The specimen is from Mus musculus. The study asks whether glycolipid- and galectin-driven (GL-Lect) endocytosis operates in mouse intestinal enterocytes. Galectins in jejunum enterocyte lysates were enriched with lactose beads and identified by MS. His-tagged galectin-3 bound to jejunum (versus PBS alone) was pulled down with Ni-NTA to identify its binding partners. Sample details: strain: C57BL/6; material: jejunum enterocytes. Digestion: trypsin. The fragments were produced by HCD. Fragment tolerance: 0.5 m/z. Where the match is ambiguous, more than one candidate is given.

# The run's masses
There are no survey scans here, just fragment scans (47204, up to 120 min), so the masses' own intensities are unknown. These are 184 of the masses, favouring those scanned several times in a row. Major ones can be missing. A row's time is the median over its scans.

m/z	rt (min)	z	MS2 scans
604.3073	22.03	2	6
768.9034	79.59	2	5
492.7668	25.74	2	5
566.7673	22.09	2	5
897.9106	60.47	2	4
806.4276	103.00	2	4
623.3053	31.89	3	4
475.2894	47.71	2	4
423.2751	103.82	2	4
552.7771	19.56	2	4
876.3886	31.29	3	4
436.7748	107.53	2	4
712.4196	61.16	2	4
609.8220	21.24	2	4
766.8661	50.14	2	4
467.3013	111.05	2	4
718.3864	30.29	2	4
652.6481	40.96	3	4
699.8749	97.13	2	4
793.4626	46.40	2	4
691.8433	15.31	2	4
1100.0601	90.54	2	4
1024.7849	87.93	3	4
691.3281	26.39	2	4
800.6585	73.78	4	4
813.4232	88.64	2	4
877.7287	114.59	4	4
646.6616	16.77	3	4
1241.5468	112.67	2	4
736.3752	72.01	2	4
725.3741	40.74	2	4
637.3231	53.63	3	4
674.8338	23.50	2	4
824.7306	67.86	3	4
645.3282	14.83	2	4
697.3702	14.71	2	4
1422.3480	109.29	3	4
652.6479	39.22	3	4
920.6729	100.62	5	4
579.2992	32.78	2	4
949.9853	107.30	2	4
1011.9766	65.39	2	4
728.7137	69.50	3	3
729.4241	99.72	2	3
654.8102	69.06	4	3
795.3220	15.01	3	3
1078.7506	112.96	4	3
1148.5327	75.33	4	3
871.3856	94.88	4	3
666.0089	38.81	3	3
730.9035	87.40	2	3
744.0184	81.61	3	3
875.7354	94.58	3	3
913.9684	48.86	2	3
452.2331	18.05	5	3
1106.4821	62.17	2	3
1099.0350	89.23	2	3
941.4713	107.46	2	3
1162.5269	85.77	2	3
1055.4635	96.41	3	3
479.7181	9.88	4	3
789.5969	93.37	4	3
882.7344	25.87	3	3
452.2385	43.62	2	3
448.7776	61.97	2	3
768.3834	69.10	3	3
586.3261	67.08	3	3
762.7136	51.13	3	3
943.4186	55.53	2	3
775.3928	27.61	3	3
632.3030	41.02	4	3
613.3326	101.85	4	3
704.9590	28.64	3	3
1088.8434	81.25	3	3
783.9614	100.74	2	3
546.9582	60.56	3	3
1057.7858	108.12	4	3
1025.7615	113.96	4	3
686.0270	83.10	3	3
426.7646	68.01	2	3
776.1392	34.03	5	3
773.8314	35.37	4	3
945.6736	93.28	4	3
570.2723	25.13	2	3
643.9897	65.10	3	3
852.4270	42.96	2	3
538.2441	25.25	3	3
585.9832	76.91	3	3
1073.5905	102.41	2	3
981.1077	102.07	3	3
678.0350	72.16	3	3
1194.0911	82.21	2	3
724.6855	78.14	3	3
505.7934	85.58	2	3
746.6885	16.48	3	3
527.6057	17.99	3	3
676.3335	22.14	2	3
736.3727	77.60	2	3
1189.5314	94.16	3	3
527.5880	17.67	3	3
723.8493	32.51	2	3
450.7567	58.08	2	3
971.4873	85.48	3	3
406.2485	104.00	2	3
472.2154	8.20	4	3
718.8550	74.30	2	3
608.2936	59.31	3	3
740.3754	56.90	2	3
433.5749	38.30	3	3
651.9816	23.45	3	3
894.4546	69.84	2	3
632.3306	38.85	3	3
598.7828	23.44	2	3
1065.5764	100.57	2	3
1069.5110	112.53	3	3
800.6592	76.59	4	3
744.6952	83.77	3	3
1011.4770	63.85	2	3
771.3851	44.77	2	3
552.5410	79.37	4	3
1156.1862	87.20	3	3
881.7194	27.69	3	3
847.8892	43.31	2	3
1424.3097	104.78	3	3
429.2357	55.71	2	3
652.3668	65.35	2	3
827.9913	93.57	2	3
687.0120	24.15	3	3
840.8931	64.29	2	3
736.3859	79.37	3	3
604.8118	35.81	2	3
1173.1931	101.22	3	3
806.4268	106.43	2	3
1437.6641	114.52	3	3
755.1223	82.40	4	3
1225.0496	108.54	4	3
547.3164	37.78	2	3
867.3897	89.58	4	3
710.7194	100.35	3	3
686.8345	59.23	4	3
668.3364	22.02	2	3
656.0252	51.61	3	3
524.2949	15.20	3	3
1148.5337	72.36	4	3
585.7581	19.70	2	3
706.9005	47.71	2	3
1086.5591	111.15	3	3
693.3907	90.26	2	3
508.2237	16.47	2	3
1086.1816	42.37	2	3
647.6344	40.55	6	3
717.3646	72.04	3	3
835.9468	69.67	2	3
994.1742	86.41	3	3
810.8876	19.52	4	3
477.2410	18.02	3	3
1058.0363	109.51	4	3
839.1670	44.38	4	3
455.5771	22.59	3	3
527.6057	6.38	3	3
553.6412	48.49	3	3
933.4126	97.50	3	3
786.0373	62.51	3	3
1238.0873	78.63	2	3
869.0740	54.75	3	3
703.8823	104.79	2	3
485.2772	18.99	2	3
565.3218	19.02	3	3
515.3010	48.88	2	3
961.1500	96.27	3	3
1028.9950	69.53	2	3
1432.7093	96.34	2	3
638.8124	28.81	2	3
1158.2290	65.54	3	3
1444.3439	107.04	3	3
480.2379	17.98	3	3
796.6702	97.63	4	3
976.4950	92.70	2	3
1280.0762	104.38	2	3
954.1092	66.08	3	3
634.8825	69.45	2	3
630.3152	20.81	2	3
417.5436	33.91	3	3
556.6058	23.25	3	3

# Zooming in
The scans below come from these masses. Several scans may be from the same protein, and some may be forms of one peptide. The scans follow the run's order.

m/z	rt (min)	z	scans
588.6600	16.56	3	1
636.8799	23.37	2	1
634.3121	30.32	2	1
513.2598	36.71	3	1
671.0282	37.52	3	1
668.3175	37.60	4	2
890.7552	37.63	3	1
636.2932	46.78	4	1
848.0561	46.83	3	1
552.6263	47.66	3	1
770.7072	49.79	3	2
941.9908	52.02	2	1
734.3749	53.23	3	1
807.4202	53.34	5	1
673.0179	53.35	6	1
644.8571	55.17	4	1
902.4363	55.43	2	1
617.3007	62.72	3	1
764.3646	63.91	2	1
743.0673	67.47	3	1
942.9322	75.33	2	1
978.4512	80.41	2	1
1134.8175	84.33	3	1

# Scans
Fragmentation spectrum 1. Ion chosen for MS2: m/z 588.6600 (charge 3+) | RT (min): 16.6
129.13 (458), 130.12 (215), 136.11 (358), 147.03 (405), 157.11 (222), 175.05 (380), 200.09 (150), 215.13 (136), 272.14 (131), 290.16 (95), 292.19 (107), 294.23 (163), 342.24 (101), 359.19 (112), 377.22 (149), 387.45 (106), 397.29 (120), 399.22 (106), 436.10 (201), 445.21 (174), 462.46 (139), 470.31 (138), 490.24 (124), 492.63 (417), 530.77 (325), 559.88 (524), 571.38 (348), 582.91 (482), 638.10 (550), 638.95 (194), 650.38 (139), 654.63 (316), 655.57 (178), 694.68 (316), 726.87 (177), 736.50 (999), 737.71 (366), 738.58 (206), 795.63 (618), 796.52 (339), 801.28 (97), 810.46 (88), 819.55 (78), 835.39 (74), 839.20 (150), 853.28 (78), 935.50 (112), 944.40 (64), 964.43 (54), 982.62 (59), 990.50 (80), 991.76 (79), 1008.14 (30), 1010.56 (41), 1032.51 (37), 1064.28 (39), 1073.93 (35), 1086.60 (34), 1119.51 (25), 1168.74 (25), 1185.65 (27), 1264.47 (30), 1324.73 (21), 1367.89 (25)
Possible peptides:
- SSDSIKRPVTLASQFK: 99%
Identified fragments: 294.23 -> y2, 990.50 -> y9, 638.10 -> y11 2+, 694.68 -> y12 2+, 492.63 -> y13 3+, 795.63 -> y14 2+, 530.77 -> y14 3+, 839.20 -> y15 2+, 559.88 -> y15 3+, 175.05 -> b2, 290.16 -> b3, 377.22 -> b4, 490.24 -> b5, 436.10 -> b8 2+, 129.13 -> y1-H2O, 157.11 -> b2-H2O, 272.14 -> b3-H2O, 359.19 -> b4-H2O, 1324.73 -> b13-H2O, 726.87 -> b14-H2O 2+, 147.03 -> y1 or a2, 582.91 -> p-H2O 3+

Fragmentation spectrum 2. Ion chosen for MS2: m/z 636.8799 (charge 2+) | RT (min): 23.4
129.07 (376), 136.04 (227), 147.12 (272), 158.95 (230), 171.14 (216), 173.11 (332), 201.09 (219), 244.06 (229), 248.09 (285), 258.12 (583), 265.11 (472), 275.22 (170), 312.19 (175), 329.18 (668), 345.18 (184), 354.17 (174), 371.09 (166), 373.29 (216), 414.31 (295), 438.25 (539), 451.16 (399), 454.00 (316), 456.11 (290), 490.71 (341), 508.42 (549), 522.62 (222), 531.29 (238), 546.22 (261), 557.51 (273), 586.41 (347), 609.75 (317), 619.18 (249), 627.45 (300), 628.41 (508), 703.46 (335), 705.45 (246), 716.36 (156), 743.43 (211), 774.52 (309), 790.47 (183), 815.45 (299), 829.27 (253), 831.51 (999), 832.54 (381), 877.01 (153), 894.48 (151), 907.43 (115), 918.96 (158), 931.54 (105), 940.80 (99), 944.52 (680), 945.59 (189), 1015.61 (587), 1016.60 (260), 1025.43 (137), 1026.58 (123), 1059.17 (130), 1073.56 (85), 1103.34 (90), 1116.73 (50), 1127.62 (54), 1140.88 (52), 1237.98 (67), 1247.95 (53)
Possible peptides:
- TGVAIGGIVKETK: 99%
Identified fragments: 147.12 -> y1, 248.09 -> y2, 774.52 -> y7, 831.51 -> y8, 944.52 -> y9, 1015.61 -> y10, 508.42 -> y10 2+, 586.41 -> y12 2+, 158.95 -> b2, 258.12 -> b3, 329.18 -> b4, 129.07 -> y1-H2O, 312.19 -> b4-NH3, 414.31 -> a5, 832.54 -> y8 M+1, 945.59 -> y9 M+1, 1016.60 -> y10 M+1

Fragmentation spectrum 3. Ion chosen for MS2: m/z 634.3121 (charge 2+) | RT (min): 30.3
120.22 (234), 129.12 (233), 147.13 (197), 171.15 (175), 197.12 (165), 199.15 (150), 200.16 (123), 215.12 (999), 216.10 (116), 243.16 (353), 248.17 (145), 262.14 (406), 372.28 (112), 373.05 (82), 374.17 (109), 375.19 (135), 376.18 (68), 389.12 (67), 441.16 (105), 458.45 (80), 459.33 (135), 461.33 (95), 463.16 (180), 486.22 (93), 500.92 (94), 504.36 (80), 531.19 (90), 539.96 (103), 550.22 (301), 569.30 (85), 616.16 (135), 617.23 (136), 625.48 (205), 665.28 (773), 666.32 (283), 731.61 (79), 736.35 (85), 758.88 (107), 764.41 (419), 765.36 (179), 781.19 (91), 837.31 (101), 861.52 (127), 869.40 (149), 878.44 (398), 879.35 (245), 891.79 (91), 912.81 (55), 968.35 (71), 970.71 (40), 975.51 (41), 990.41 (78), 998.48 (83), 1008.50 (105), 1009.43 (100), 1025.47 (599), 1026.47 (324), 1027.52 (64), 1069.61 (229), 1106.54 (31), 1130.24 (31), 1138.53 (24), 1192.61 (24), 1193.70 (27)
Possible peptides:
- EIFNVDSSQTK: 99%
Identified fragments: 147.13 -> y1, 248.17 -> y2, 376.18 -> y3, 463.16 -> y4, 550.22 -> y5, 665.28 -> y6, 764.41 -> y7, 878.44 -> y8, 1025.47 -> y9, 1138.53 -> y10, 243.16 -> b2, 129.12 -> y1-H2O, 1008.50 -> y9-NH3, 372.28 -> b3-H2O, 486.22 -> b4-H2O, 215.12 -> a2, 625.48 -> p-H2O 2+, 120.22 -> immonium F, 666.32 -> y6 M+1, 765.36 -> y7 M+1, 879.35 -> y8 M+1, 1026.47 -> y9 M+1

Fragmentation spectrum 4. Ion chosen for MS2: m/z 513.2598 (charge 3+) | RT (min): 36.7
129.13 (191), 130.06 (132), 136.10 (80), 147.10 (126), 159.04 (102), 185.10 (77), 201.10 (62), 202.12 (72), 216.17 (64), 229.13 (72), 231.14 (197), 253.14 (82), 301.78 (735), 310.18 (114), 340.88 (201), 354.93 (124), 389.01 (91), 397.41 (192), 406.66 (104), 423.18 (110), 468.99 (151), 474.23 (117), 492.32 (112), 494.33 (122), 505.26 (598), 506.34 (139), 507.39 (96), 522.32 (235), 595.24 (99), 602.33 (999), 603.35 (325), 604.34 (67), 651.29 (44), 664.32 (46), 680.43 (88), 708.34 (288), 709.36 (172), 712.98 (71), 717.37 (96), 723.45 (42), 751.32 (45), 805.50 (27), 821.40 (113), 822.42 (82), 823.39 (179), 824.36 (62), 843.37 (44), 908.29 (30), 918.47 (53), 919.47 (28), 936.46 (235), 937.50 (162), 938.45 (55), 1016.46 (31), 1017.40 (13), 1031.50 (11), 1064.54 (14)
Possible peptides:
- LGDHVWLDPPSSSK: 99%
Identified fragments: 147.10 -> y1, 505.26 -> y5, 253.14 -> y5 2+, 602.33 -> y6, 301.78 -> y6 2+, 717.37 -> y7, 1016.46 -> y9, 712.98 -> y13 2+, 423.18 -> b4, 522.32 -> b5, 708.34 -> b6, 354.93 -> b6 2+, 821.40 -> b7, 936.46 -> b8, 468.99 -> b8 2+, 129.13 -> y1-H2O, 216.17 -> y2-H2O, 406.66 -> y8-H2O 2+, 918.47 -> b8-H2O, 159.04 -> immonium W, 506.34 -> y5 M+1, 603.35 -> y6 M+1, 709.36 -> b6 M+1, 919.47 -> b8-H2O M+1, 937.50 -> b8 M+1, 1017.40 -> y9 M+1

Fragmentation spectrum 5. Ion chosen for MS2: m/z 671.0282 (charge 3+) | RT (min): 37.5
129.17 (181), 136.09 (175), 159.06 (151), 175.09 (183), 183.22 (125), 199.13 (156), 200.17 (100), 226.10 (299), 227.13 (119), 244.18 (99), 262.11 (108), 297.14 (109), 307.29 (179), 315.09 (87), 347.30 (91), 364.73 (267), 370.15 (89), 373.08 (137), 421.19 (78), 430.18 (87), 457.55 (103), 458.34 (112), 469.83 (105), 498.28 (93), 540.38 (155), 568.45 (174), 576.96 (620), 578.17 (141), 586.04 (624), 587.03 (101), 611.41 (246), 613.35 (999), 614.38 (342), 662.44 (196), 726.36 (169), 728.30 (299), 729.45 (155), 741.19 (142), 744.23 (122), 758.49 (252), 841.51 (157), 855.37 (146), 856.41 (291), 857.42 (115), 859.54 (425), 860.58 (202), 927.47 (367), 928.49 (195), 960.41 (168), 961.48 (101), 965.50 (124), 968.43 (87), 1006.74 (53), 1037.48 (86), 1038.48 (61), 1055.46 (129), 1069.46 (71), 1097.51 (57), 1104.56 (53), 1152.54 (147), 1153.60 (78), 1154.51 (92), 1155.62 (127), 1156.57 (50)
Possible peptides:
- KINAAIFTPQAQDPQNVR: 99%
Identified fragments: 175.09 -> y1, 613.35 -> y5, 307.29 -> y5 2+, 728.30 -> y6, 364.73 -> y6 2+, 856.41 -> y7, 927.47 -> y8, 1055.46 -> y9, 1152.54 -> y10, 576.96 -> y10 2+, 498.28 -> b5, 611.41 -> b6, 758.49 -> b7, 859.54 -> b8, 430.18 -> b8 2+, 1155.62 -> b11, 1037.48 -> y9-H2O, 841.51 -> b8-H2O, 469.83 -> b9-H2O 2+, 614.38 -> y5 M+1, 729.45 -> y6 M+1, 857.42 -> y7 M+1, 860.58 -> b8 M+1, 928.49 -> y8 M+1, 1153.60 -> y10 M+1, 1156.57 -> b11 M+1

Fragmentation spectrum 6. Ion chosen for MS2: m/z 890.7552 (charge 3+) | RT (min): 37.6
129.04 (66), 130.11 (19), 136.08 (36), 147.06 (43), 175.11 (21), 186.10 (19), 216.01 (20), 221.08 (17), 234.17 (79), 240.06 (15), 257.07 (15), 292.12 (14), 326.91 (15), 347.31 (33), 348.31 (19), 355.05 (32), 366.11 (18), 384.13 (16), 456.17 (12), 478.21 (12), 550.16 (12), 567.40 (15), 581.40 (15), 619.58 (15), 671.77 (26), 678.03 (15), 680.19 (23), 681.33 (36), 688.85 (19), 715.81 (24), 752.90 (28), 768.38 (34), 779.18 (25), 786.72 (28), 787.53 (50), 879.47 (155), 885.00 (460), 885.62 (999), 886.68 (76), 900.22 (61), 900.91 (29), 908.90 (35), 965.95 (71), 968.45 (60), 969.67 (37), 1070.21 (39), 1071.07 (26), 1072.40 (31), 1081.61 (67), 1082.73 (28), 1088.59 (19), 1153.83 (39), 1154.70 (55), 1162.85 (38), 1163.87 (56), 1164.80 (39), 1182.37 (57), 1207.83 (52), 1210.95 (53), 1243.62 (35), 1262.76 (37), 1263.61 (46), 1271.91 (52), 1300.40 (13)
Possible peptides:
- KYWCRQGASGM[+15.9949]CTTLISSNGYLSK: 90%
Identified fragments: 147.06 -> y1, 234.17 -> y2, 347.31 -> y3, 681.33 -> y6, 768.38 -> y7, 968.45 -> y9, 1081.61 -> y10, 129.04 -> y1-H2O, 885.00 -> p-H2O 3+, 136.08 -> immonium Y, 1082.73 -> y10 M+1

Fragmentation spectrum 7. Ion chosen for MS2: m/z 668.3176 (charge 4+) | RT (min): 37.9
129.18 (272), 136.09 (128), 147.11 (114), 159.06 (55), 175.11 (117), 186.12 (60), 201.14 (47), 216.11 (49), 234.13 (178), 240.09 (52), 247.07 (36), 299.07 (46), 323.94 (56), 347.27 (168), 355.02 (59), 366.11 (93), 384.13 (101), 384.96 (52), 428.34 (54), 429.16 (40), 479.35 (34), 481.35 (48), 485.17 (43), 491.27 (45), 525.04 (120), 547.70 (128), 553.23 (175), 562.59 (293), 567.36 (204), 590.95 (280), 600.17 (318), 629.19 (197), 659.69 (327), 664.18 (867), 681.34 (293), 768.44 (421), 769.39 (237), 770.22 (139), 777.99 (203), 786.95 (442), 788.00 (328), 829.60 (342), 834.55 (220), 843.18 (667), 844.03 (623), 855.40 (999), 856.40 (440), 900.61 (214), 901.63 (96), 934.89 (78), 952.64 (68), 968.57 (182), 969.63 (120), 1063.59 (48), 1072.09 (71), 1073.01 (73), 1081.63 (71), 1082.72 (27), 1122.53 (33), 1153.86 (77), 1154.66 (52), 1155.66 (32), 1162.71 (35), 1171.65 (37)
The same neutral mass as scan 6, at another charge and at about the same time. The peaks in common include scan 6's y1, y2, y3, y6, y7, y9 and y10.
Possible peptides:
- KYWCRQGASGM[+15.9949]CTTLISSNGYLSK: 90%
Identified fragments: 147.11 -> y1, 234.13 -> y2, 347.27 -> y3, 567.36 -> y5, 681.34 -> y6, 768.44 -> y7, 855.40 -> y8, 428.34 -> y8 2+, 968.57 -> y9, 1081.63 -> y10, 1162.71 -> b21 2+, 129.18 -> y1-H2O, 216.11 -> y2-H2O, 843.18 -> b15-H2O 2+, 1072.09 -> b20-H2O 2+, 553.23 -> a4, 136.09 -> immonium Y, 159.06 -> immonium W, 769.39 -> y7 M+1, 856.40 -> y8 M+1, 969.63 -> y9 M+1, 1082.72 -> y10 M+1

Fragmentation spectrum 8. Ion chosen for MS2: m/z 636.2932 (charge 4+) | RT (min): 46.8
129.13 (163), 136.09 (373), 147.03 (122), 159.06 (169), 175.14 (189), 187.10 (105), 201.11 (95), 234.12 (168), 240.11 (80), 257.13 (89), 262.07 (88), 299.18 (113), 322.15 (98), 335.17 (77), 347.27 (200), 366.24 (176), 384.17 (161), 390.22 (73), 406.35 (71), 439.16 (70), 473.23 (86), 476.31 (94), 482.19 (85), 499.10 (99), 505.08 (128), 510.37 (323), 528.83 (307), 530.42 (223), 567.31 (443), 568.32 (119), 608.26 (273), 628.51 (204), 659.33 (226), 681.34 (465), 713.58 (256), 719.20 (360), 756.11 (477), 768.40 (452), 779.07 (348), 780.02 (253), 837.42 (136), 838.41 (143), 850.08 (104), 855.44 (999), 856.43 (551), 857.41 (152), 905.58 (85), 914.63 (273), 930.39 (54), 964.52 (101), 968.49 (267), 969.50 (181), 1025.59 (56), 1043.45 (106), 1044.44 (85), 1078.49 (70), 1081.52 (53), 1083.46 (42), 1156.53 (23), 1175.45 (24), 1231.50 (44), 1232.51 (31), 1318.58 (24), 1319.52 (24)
Compared with scan 7, the neutral mass is about 128.10 Da lighter. Shared peaks include scan 7's y2, y3, y5, y6, y7, y8, y9 and y10.
Possible peptides:
- YWCRQGASGM[+15.9949]CTTLISSNGYLSK: 90%
Identified fragments: 147.03 -> y1, 234.12 -> y2, 347.27 -> y3, 510.37 -> y4, 567.31 -> y5, 681.34 -> y6, 768.40 -> y7, 855.44 -> y8, 968.49 -> y9, 1081.52 -> y10, 1156.53 -> b10, 129.13 -> y1-H2O, 838.41 -> y8-NH3, 779.07 -> b14-H2O 2+, 322.15 -> a2, 1231.50 -> a11, 837.42 -> y8-H2O or a7, 136.09 -> immonium Y, 159.06 -> immonium W, 568.32 -> y5 M+1, 856.43 -> y8 M+1, 969.50 -> y9 M+1

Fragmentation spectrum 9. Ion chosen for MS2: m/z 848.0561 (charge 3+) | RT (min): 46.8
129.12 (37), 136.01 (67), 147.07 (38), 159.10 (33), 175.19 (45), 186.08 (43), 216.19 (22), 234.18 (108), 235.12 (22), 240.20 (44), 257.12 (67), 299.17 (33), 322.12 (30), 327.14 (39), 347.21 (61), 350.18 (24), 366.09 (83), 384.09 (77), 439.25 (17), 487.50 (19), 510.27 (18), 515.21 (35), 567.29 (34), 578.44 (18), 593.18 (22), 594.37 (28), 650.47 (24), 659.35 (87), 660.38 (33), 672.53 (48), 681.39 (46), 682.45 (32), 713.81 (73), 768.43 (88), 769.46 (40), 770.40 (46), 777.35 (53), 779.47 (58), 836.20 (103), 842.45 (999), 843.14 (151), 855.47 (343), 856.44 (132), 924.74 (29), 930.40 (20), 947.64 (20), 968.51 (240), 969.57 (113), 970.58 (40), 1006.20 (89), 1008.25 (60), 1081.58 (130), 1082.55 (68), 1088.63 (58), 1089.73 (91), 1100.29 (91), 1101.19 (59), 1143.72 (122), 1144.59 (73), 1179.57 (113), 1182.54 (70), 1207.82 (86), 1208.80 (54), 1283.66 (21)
Same neutral mass as scan 8, in a different charge state and at about the same time. The peaks in common include scan 8's y3, y4, y5, y6, y7, y8, y9 and y10.
Possible peptides:
- YWCRQGASGM[+15.9949]CTTLISSNGYLSK: 90%
Identified fragments: 147.07 -> y1, 234.18 -> y2, 347.21 -> y3, 510.27 -> y4, 567.29 -> y5, 681.39 -> y6, 768.43 -> y7, 855.47 -> y8, 968.51 -> y9, 1081.58 -> y10, 1182.54 -> y11, 1283.66 -> y12, 350.18 -> b2, 129.12 -> y1-H2O, 216.19 -> y2-H2O, 777.35 -> b6-NH3, 1089.73 -> b20-H2O 2+, 322.12 -> a2, 842.45 -> p-H2O 3+, 159.10 -> immonium W, 769.46 -> y7 M+1, 856.44 -> y8 M+1, 969.57 -> y9 M+1, 1082.55 -> y10 M+1

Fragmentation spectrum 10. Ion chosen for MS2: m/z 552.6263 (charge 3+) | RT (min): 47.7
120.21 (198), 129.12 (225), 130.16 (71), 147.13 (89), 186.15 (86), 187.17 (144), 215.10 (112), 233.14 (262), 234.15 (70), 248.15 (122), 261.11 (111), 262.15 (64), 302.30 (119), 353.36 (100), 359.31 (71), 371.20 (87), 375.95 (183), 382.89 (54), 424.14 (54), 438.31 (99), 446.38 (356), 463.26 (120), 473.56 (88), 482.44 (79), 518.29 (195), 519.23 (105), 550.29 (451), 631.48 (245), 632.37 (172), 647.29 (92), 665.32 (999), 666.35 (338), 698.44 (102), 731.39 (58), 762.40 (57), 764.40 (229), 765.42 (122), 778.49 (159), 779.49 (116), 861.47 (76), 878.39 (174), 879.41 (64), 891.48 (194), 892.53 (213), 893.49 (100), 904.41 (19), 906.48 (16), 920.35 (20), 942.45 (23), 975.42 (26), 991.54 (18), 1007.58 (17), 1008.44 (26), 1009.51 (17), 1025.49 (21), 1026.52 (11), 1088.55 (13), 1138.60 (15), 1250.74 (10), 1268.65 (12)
Against scan 3, this peptide measures about 388.25 Da heavier. The peaks in common include scan 3's y2, y4, y5, y6, y7, y8, y9 and y10. Moved by the same mass: that scan's b2 to 631.48 (b5 here).
Possible peptides:
- FLKEIFNVDSSQTK: 99%
Identified fragments: 147.13 -> y1, 248.15 -> y2, 463.26 -> y4, 550.29 -> y5, 665.32 -> y6, 764.40 -> y7, 382.89 -> y7 2+, 878.39 -> y8, 1025.49 -> y9, 1138.60 -> y10, 698.44 -> y12 2+, 261.11 -> b2, 518.29 -> b4, 631.48 -> b5, 778.49 -> b6, 892.53 -> b7, 991.54 -> b8, 129.12 -> y1-H2O, 359.31 -> y3-NH3, 647.29 -> y6-H2O, 861.47 -> y8-NH3, 1008.44 -> y9-NH3, 371.20 -> b3-H2O, 233.14 -> a2, 446.38 -> b7 2+ or y4-NH3, 666.35 -> y6 M+1, 765.42 -> y7 M+1, 879.41 -> y8 M+1, 893.49 -> b7 M+1, 1009.51 -> y9-NH3 M+1, 1026.52 -> y9 M+1

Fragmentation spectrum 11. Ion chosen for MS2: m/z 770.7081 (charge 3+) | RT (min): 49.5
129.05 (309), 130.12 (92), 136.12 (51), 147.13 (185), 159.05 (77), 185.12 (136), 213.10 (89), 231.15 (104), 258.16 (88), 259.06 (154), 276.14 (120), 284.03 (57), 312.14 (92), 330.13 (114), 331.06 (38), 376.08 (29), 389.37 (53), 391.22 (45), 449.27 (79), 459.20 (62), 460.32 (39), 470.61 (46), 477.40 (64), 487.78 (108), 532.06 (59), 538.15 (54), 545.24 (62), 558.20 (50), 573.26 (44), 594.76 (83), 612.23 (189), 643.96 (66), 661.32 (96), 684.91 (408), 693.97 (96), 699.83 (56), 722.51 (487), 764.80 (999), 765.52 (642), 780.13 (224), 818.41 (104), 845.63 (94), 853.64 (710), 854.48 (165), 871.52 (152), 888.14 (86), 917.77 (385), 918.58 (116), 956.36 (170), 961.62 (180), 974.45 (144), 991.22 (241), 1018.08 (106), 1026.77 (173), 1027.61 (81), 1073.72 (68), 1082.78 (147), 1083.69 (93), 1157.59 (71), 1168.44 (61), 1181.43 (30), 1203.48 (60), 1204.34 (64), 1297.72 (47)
Possible peptides:
- EEAFKFDGPISDRPMSNLEK: 99%
Identified fragments: 147.13 -> y1, 276.14 -> y2, 389.37 -> y3, 818.41 -> y7, 974.45 -> y8, 487.78 -> y8 2+, 545.24 -> y9 2+, 693.97 -> y12 2+, 722.51 -> y13 2+, 780.13 -> y14 2+, 853.64 -> y15 2+, 917.77 -> y16 2+, 612.23 -> y16 3+, 991.22 -> y17 2+, 661.32 -> y17 3+, 1026.77 -> y18 2+, 259.06 -> b2, 330.13 -> b3, 961.62 -> b17 2+, 1018.08 -> b18 2+, 1082.78 -> b19 2+, 129.05 -> y1-H2O, 258.16 -> y2-H2O, 573.26 -> y5-NH3, 312.14 -> b3-H2O, 459.20 -> b4-H2O, 1203.48 -> b11-H2O, 1073.72 -> b19-H2O 2+, 231.15 -> a2, 449.27 -> a4, 684.91 -> y18 3+ or y12-H2O 2+, 764.80 -> p-H2O 3+

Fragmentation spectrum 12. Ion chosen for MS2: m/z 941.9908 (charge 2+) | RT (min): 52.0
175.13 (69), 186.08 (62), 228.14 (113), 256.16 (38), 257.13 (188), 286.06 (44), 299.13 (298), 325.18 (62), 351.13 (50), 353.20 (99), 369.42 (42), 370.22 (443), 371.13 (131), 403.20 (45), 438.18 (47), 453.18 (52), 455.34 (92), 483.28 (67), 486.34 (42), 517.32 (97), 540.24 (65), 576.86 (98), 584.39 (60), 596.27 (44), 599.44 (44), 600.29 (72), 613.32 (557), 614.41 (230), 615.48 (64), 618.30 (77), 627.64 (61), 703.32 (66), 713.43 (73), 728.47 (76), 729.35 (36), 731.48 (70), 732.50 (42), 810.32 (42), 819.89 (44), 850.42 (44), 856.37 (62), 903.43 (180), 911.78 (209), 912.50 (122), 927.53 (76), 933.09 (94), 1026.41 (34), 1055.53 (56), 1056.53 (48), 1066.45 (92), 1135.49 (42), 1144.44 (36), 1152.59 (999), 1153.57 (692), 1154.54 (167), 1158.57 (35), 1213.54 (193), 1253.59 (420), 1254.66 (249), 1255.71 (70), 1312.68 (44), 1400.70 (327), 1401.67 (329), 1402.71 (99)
Compared with scan 5, this peptide measures about 128.10 Da lighter. Shared peaks include scan 5's y1, y5, y6, y7, y8, y9, y10 and y10 2+. Shifted by that mass: that scan's b5 to 370.22 (b4 here), b6 to 483.28 (b5 here), b8 to 731.48 (b7 here).
Possible peptides:
- INAAIFTPQAQDPQNVR: 99%
Identified fragments: 175.13 -> y1, 613.32 -> y5, 728.47 -> y6, 856.37 -> y7, 927.53 -> y8, 1055.53 -> y9, 1152.59 -> y10, 576.86 -> y10 2+, 1253.59 -> y11, 1400.70 -> y12, 228.14 -> b2, 299.13 -> b3, 370.22 -> b4, 483.28 -> b5, 731.48 -> b7, 256.16 -> y2-H2O, 257.13 -> y2-NH3, 596.27 -> y5-NH3, 1135.49 -> y10-NH3, 353.20 -> b4-NH3, 713.43 -> b7-H2O, 455.34 -> a5, 703.32 -> a7, 933.09 -> p-H2O 2+, 371.13 -> b4 M+1, 614.41 -> y5 M+1, 729.35 -> y6 M+1, 732.50 -> b7 M+1, 1056.53 -> y9 M+1, 1153.57 -> y10 M+1, 1254.66 -> y11 M+1, 1401.67 -> y12 M+1

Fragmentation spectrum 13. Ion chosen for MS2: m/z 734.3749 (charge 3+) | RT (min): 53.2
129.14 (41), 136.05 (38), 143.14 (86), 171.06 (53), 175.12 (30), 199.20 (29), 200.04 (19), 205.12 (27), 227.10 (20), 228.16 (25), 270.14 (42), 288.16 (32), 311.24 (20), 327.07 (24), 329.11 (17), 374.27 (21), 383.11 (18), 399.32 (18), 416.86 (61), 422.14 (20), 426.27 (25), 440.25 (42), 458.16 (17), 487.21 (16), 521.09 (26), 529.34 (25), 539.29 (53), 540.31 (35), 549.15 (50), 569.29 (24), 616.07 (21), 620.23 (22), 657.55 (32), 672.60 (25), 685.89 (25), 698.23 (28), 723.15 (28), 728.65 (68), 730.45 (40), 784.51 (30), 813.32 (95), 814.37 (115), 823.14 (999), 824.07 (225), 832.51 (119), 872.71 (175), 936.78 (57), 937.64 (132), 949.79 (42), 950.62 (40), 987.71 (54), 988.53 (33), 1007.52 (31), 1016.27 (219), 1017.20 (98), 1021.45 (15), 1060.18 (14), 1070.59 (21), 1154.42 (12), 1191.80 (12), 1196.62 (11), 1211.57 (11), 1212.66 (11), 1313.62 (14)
Possible peptides:
- GLGTEVPGNFQGPDPYRQLR: 90%
Identified fragments: 175.12 -> y1, 288.16 -> y2, 832.51 -> y6, 416.86 -> y6 2+, 823.14 -> y14 2+, 872.71 -> y15 2+, 987.71 -> y17 2+, 1016.27 -> y18 2+, 171.06 -> b2, 228.16 -> b3, 311.24 -> b4-H2O, 440.25 -> b5-H2O, 539.29 -> b6-H2O, 143.14 -> a2, 529.34 -> a6, 136.05 -> immonium Y

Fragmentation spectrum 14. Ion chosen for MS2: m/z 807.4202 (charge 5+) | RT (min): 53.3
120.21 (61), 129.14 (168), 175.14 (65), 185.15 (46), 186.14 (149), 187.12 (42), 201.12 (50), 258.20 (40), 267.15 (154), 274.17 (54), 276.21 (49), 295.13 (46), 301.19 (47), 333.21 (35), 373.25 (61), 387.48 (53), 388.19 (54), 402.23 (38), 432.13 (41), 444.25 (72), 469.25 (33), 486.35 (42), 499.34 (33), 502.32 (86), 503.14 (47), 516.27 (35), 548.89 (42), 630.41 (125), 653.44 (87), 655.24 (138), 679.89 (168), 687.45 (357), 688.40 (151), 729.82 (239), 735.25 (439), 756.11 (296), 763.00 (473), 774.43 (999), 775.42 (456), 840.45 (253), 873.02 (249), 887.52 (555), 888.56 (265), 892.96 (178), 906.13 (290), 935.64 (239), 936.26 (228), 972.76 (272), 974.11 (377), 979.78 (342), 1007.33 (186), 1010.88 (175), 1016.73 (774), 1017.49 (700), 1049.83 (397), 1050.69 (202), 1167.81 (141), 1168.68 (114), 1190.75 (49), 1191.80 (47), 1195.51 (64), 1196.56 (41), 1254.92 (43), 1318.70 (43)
Possible peptides:
- GKDTNGSQFFITTKPTPHLDGHHVVFGQVISGQEVVR: 99%
Identified fragments: 175.14 -> y1, 274.17 -> y2, 373.25 -> y3, 502.32 -> y4, 630.41 -> y5, 687.45 -> y6, 774.43 -> y7, 887.52 -> y8, 444.25 -> y8 2+, 655.24 -> y18 3+, 1254.92 -> y23 2+, 186.14 -> b2, 301.19 -> b3, 402.23 -> b4, 516.27 -> b5, 935.64 -> b9, 1195.51 -> b11, 979.78 -> b18 2+, 653.44 -> b18 3+, 729.82 -> b20 3+, 1190.75 -> b22 2+, 873.02 -> b24 3+, 906.13 -> b25 3+, 974.11 -> b27 3+, 1016.73 -> b28 3+, 1049.83 -> b29 3+, 499.34 -> b5-NH3, 120.21 -> immonium F, 688.40 -> y6 M+1, 775.42 -> y7 M+1, 888.56 -> y8 M+1, 1196.56 -> b11 M+1

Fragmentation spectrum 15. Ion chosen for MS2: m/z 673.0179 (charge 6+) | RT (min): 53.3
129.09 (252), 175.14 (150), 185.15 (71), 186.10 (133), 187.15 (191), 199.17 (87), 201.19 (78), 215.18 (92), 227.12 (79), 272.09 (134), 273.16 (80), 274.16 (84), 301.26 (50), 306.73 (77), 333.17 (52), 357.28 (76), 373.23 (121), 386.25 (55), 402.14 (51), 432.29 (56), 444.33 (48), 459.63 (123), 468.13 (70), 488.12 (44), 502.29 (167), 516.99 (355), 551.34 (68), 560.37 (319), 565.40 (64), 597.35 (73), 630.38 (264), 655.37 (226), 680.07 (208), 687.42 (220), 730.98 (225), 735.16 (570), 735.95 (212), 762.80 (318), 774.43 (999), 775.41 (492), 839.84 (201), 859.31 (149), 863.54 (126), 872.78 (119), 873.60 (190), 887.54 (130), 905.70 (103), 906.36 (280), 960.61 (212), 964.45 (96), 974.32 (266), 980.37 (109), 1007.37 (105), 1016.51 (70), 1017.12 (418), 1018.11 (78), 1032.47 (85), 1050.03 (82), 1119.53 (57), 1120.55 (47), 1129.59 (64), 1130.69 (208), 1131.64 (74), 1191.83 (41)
The same neutral mass as scan 14, at another charge and at about the same time. The peaks in common include scan 14's y3, y4, y5, y6, y7, y8, y8 2+ and y18 3+.
Possible peptides:
- GKDTNGSQFFITTKPTPHLDGHHVVFGQVISGQEVVR: 99%
Identified fragments: 175.14 -> y1, 274.16 -> y2, 373.23 -> y3, 187.15 -> y3 2+, 502.29 -> y4, 630.38 -> y5, 687.42 -> y6, 774.43 -> y7, 887.54 -> y8, 444.33 -> y8 2+, 655.37 -> y18 3+, 186.10 -> b2, 301.26 -> b3, 402.14 -> b4, 839.84 -> b23 3+, 775.41 -> y7 M+1

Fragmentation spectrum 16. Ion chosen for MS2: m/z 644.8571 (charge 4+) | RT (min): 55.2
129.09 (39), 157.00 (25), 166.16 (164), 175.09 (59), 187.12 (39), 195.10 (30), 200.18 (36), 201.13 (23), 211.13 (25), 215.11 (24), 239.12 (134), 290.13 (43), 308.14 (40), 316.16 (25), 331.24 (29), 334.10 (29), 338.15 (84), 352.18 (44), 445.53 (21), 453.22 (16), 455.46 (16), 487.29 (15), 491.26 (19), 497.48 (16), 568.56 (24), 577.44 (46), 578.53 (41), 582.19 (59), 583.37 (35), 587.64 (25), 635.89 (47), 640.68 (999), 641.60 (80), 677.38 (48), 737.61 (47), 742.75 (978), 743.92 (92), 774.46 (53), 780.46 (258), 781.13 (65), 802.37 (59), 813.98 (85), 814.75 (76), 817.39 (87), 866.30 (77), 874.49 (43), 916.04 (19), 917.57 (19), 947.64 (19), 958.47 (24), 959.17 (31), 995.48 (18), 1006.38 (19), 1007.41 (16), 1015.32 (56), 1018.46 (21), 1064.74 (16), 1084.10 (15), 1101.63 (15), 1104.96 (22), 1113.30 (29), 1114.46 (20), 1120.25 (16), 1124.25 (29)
Possible peptides:
- HTIPVLGEFVSRPVNIAQATDRR: 99%
Identified fragments: 175.09 -> y1, 166.16 -> y2 2+, 817.39 -> y7, 958.47 -> y17 2+, 1113.30 -> y20 2+, 780.46 -> y21 3+, 813.98 -> y22 3+, 239.12 -> b2, 352.18 -> b3, 334.10 -> b3-H2O, 211.13 -> a2, 742.75 -> y13 2+ or y20 3+, 640.68 -> p-H2O 4+

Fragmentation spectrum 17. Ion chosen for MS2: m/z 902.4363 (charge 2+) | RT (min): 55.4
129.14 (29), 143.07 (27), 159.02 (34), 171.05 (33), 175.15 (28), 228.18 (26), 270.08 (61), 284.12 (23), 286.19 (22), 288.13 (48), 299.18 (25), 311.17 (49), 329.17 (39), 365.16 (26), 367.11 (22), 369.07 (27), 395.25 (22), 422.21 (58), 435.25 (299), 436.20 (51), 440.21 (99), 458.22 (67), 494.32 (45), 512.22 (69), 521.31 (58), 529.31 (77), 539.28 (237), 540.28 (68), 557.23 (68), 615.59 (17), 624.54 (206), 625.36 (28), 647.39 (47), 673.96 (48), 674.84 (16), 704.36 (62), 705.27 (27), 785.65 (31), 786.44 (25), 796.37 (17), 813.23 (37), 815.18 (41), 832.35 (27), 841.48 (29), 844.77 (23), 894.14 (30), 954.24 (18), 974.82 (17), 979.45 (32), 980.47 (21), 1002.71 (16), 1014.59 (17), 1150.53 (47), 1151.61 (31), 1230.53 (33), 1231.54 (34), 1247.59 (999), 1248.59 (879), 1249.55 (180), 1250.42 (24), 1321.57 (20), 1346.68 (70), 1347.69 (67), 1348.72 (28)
Against scan 13, this peptide measures about 397.24 Da lighter. The peaks in common include that scan's b2, b3 and y1. Moved by the same mass, divided by the ion's charge: scan 13's y6 to 435.25 (y3 here), y14 2+ to 624.54 (y11 2+ here), y15 2+ to 673.96 (y12 2+ here).
Possible peptides:
- GLGTEVPGNFQGPDPYR: 99%
Identified fragments: 175.15 -> y1, 435.25 -> y3, 647.39 -> y5, 704.36 -> y6, 832.35 -> y7, 979.45 -> y8, 1150.53 -> y10, 1247.59 -> y11, 624.54 -> y11 2+, 1346.68 -> y12, 673.96 -> y12 2+, 171.05 -> b2, 228.18 -> b3, 329.17 -> b4, 458.22 -> b5, 557.23 -> b6, 1230.53 -> y11-NH3, 311.17 -> b4-H2O, 440.21 -> b5-H2O, 539.28 -> b6-H2O, 143.07 -> a2, 529.31 -> a6, 436.20 -> y3 M+1, 705.27 -> y6 M+1, 980.47 -> y8 M+1, 1151.61 -> y10 M+1, 1248.59 -> y11 M+1, 1347.69 -> y12 M+1

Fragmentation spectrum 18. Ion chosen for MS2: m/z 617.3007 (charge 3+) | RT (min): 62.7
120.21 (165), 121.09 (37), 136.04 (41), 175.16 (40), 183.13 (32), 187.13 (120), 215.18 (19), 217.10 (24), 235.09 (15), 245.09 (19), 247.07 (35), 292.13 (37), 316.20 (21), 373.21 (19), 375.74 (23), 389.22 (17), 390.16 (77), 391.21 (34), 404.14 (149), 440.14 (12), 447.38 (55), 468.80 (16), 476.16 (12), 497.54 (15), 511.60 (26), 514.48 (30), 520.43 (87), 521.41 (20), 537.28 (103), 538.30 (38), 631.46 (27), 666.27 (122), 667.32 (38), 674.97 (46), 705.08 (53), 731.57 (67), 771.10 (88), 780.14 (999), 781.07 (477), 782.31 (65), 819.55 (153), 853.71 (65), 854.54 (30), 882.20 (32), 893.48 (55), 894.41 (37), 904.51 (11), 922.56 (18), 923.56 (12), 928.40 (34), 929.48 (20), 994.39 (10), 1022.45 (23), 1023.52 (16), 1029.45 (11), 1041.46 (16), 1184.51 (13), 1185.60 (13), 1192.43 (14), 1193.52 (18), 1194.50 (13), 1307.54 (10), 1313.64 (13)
Possible peptides:
- SGFPIRYTFDEFSQR: 99%
Identified fragments: 175.16 -> y1, 390.16 -> y3, 537.28 -> y4, 666.27 -> y5, 928.40 -> y7, 1029.45 -> y8, 674.97 -> y10 2+, 731.57 -> y11 2+, 780.14 -> y12 2+, 520.43 -> y12 3+, 882.20 -> y14 2+, 292.13 -> b3, 1184.51 -> b10, 1313.64 -> b11, 771.10 -> y12-H2O 2+, 120.21 -> immonium F, 136.04 -> immonium Y, 538.30 -> y4 M+1, 667.32 -> y5 M+1, 929.48 -> y7 M+1

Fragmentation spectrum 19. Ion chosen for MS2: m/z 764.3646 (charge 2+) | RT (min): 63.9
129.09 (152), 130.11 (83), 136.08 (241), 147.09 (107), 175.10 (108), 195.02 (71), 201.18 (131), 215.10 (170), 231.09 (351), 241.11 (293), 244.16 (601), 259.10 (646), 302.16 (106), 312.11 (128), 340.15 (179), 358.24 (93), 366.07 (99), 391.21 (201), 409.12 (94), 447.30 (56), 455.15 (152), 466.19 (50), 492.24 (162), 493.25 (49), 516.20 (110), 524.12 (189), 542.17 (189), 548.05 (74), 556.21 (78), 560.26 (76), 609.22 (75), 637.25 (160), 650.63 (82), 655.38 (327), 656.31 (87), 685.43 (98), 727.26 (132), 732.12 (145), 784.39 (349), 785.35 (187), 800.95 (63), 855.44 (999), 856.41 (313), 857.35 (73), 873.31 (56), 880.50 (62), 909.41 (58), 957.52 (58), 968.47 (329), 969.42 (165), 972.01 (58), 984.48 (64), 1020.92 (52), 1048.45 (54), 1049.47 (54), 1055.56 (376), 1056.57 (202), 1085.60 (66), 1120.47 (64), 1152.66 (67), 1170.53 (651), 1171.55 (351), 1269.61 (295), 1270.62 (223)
Possible peptides:
- EEVDSLAEYTFPK: 99%
Identified fragments: 147.09 -> y1, 244.16 -> y2, 391.21 -> y3, 492.24 -> y4, 655.38 -> y5, 784.39 -> y6, 855.44 -> y7, 968.47 -> y8, 1055.56 -> y9, 1170.53 -> y10, 1269.61 -> y11, 259.10 -> b2, 358.24 -> b3, 560.26 -> b5, 873.31 -> b8, 129.09 -> y1-H2O, 637.25 -> y5-H2O, 1152.66 -> y10-H2O, 241.11 -> b2-H2O, 340.15 -> b3-H2O, 455.15 -> b4-H2O, 542.17 -> b5-H2O, 1120.47 -> b10-NH3, 231.09 -> a2, 136.08 -> immonium Y, 493.25 -> y4 M+1, 656.31 -> y5 M+1, 785.35 -> y6 M+1, 856.41 -> y7 M+1, 969.42 -> y8 M+1, 1056.57 -> y9 M+1, 1171.55 -> y10 M+1, 1270.62 -> y11 M+1

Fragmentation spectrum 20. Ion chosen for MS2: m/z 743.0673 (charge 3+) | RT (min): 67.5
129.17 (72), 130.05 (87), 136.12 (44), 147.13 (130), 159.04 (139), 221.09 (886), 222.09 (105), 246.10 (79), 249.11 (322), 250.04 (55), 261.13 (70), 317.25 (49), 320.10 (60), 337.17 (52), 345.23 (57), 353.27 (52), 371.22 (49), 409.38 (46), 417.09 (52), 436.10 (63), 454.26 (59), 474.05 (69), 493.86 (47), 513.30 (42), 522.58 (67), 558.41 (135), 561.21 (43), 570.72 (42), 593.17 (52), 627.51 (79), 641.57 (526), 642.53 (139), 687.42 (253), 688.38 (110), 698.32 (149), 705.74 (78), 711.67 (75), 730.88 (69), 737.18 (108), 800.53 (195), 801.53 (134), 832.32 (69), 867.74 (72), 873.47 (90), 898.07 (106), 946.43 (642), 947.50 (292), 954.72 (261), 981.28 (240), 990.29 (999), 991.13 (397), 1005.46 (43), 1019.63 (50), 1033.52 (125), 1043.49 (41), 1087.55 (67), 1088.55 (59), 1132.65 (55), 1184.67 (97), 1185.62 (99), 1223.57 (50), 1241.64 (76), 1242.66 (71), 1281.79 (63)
Possible peptides:
- TFANGVRAEPPTWLELQAVK: 99%
Identified fragments: 147.13 -> y1, 317.25 -> y3, 558.41 -> y5, 687.42 -> y6, 800.53 -> y7, 493.86 -> y8 2+, 1087.55 -> y9, 1184.67 -> y10, 1281.79 -> y11, 641.57 -> y11 2+, 954.72 -> y17 2+, 990.29 -> y18 2+, 249.11 -> b2, 320.10 -> b3, 409.38 -> b8 2+, 946.43 -> b9, 1043.49 -> b10, 570.72 -> b11 2+, 1241.64 -> b12, 129.17 -> y1-H2O, 130.05 -> y1-NH3, 981.28 -> y18-H2O 2+, 513.30 -> b10-H2O 2+, 221.09 -> a2, 737.18 -> p-H2O 3+, 159.04 -> immonium W, 688.38 -> y6 M+1, 947.50 -> b9 M+1, 1242.66 -> b12 M+1

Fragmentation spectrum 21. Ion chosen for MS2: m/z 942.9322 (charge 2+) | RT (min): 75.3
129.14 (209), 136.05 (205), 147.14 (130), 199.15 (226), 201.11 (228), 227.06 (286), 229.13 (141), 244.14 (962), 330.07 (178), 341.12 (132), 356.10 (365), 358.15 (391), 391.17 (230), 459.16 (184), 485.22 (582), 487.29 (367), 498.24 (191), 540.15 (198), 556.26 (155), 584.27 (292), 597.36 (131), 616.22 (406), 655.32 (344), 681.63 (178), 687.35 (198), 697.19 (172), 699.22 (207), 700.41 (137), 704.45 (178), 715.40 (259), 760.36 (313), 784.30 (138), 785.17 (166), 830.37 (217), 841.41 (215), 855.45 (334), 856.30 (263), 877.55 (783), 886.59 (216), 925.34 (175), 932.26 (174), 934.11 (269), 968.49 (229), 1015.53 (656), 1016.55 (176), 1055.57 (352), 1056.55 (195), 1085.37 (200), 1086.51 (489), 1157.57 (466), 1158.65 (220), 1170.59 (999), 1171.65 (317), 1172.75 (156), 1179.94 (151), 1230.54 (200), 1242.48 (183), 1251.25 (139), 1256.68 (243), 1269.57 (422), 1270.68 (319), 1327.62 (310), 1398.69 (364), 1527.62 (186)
Compared with scan 19, this peptide measures about 357.14 Da heavier. Recurring here: that scan's y3, y5, y6, y7, y8, y9, y10 and y11. Shifted by that mass: that scan's b2 to 616.22 (b5 here), b3 to 715.40 (b6 here), b8 to 1230.54 (b11 here).
Possible peptides:
- MPEEEVDSLAEYTFPK: 99%
Identified fragments: 147.14 -> y1, 244.14 -> y2, 391.17 -> y3, 655.32 -> y5, 784.30 -> y6, 855.45 -> y7, 968.49 -> y8, 485.22 -> y8 2+, 1055.57 -> y9, 1170.59 -> y10, 1269.57 -> y11, 1398.69 -> y12, 1527.62 -> y13, 877.55 -> y15 2+, 229.13 -> b2, 358.15 -> b3, 487.29 -> b4, 616.22 -> b5, 715.40 -> b6, 830.37 -> b7, 1230.54 -> b11, 129.14 -> y1-H2O, 227.06 -> y2-NH3, 341.12 -> b3-NH3, 201.11 -> a2, 330.07 -> a3, 459.16 -> a4, 687.35 -> a6, 934.11 -> p-H2O 2+, 136.05 -> immonium Y, 1056.55 -> y9 M+1, 1171.65 -> y10 M+1, 1270.68 -> y11 M+1

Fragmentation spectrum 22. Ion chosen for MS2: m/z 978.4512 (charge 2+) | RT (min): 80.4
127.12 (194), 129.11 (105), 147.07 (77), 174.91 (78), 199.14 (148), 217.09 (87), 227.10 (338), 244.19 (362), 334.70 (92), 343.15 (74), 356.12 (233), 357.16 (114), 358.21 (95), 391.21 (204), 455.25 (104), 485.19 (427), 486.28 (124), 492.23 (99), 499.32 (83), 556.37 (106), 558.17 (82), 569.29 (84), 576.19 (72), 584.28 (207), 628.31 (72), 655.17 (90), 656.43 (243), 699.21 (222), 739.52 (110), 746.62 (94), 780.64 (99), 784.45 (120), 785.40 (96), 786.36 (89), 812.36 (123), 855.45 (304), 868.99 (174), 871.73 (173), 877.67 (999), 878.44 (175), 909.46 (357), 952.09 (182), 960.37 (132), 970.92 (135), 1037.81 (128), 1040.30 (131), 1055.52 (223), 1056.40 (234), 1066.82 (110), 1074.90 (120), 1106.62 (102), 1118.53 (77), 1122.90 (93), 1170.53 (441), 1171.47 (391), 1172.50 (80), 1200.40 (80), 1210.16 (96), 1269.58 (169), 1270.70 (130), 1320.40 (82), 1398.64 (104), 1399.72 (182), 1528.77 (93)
Compared with scan 21, the neutral mass is about 71.04 Da heavier. Recurring here: that scan's y6, y7, y8 2+, y9, y10, y11, y12 and y15 2+. Moved by the same mass: that scan's b4 to 558.17 (b5 here), b6 to 786.36 (b7 here).
Possible peptides:
- AMPEEEVDSLAEYTFPK: 99%
Identified fragments: 147.07 -> y1, 244.19 -> y2, 391.21 -> y3, 492.23 -> y4, 784.45 -> y6, 855.45 -> y7, 485.19 -> y8 2+, 1055.52 -> y9, 1170.53 -> y10, 1269.58 -> y11, 1398.64 -> y12, 877.67 -> y15 2+, 558.17 -> b5, 786.36 -> b7, 1172.50 -> b11, 129.11 -> y1-H2O, 227.10 -> y2-NH3, 174.91 -> a2, 960.37 -> a9, 1171.47 -> y10 M+1, 1270.70 -> y11 M+1

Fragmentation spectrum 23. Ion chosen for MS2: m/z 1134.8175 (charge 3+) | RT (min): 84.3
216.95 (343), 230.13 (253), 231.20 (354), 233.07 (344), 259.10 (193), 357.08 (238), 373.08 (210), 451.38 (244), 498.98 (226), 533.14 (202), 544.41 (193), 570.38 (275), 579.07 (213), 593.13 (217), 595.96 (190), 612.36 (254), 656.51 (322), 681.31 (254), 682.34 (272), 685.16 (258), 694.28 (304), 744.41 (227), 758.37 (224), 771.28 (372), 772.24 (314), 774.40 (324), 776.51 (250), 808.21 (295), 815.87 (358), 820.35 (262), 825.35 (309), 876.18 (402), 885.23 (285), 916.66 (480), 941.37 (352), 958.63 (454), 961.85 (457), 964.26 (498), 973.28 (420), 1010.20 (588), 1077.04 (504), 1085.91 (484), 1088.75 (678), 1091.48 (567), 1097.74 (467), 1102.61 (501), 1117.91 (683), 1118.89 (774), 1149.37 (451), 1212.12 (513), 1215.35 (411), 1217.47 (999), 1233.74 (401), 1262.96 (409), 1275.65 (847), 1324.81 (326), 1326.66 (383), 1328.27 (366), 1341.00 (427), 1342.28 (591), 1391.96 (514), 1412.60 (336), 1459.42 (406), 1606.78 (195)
Possible peptides: no peptide assigned

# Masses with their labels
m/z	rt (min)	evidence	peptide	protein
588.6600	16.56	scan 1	SSDSIKRPVTLASQFK	Myo7b
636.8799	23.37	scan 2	TGVAIGGIVKETK	Myo7b
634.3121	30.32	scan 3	EIFNVDSSQTK	Myo7b
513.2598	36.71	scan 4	LGDHVWLDPPSSSK	Myo7b
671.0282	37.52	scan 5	KINAAIFTPQAQDPQNVR	Myo7b
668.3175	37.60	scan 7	KYWCRQGASGM[+15.9949]CTTLISSNGYLSK	Pigr
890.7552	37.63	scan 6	KYWCRQGASGM[+15.9949]CTTLISSNGYLSK	Pigr
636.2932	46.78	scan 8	YWCRQGASGM[+15.9949]CTTLISSNGYLSK	Pigr
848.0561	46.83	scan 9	YWCRQGASGM[+15.9949]CTTLISSNGYLSK	Pigr
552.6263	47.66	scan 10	FLKEIFNVDSSQTK	Myo7b
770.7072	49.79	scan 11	EEAFKFDGPISDRPMSNLEK	Myo7b
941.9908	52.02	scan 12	INAAIFTPQAQDPQNVR	Myo7b
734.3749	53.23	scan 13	GLGTEVPGNFQGPDPYRQLR	Tmem205
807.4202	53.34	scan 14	GKDTNGSQFFITTKPTPHLDGHHVVFGQVISGQEVVR	Ppig
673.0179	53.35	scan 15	GKDTNGSQFFITTKPTPHLDGHHVVFGQVISGQEVVR	Ppig
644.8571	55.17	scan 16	HTIPVLGEFVSRPVNIAQATDRR	Myo7b
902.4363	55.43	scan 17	GLGTEVPGNFQGPDPYR	Tmem205
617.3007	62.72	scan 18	SGFPIRYTFDEFSQR	Myo7b
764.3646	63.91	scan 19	EEVDSLAEYTFPK	Myo7b
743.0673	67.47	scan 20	TFANGVRAEPPTWLELQAVK	Myo7b
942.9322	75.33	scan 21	MPEEEVDSLAEYTFPK	Myo7b
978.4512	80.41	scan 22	AMPEEEVDSLAEYTFPK	Myo7b
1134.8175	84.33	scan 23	not assigned	-

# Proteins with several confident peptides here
- Scans 1, 2, 3, 4, 5, 10, 11, 12, 16, 18, 19, 20, 21 and 22: 14 peptides of Unconventional myosin-VIIb (Myo7b, Q99MZ6). These scans cover residues 6-32, 373-395, 413-430, 588-601, 619-634, 689-703, 959-975, 1070-1089 and 1170-1189 of its 2113 residues.
- Scans 6, 7, 8 and 9: 2 peptides of Polymeric immunoglobulin receptor (Pigr, O70570). These scans cover residues 53-76 of its 771 residues.
- Scans 13 and 17: 2 peptides of Transmembrane protein 205 (Tmem205, Q91XE8). These scans cover residues 125-144 of its 189 residues.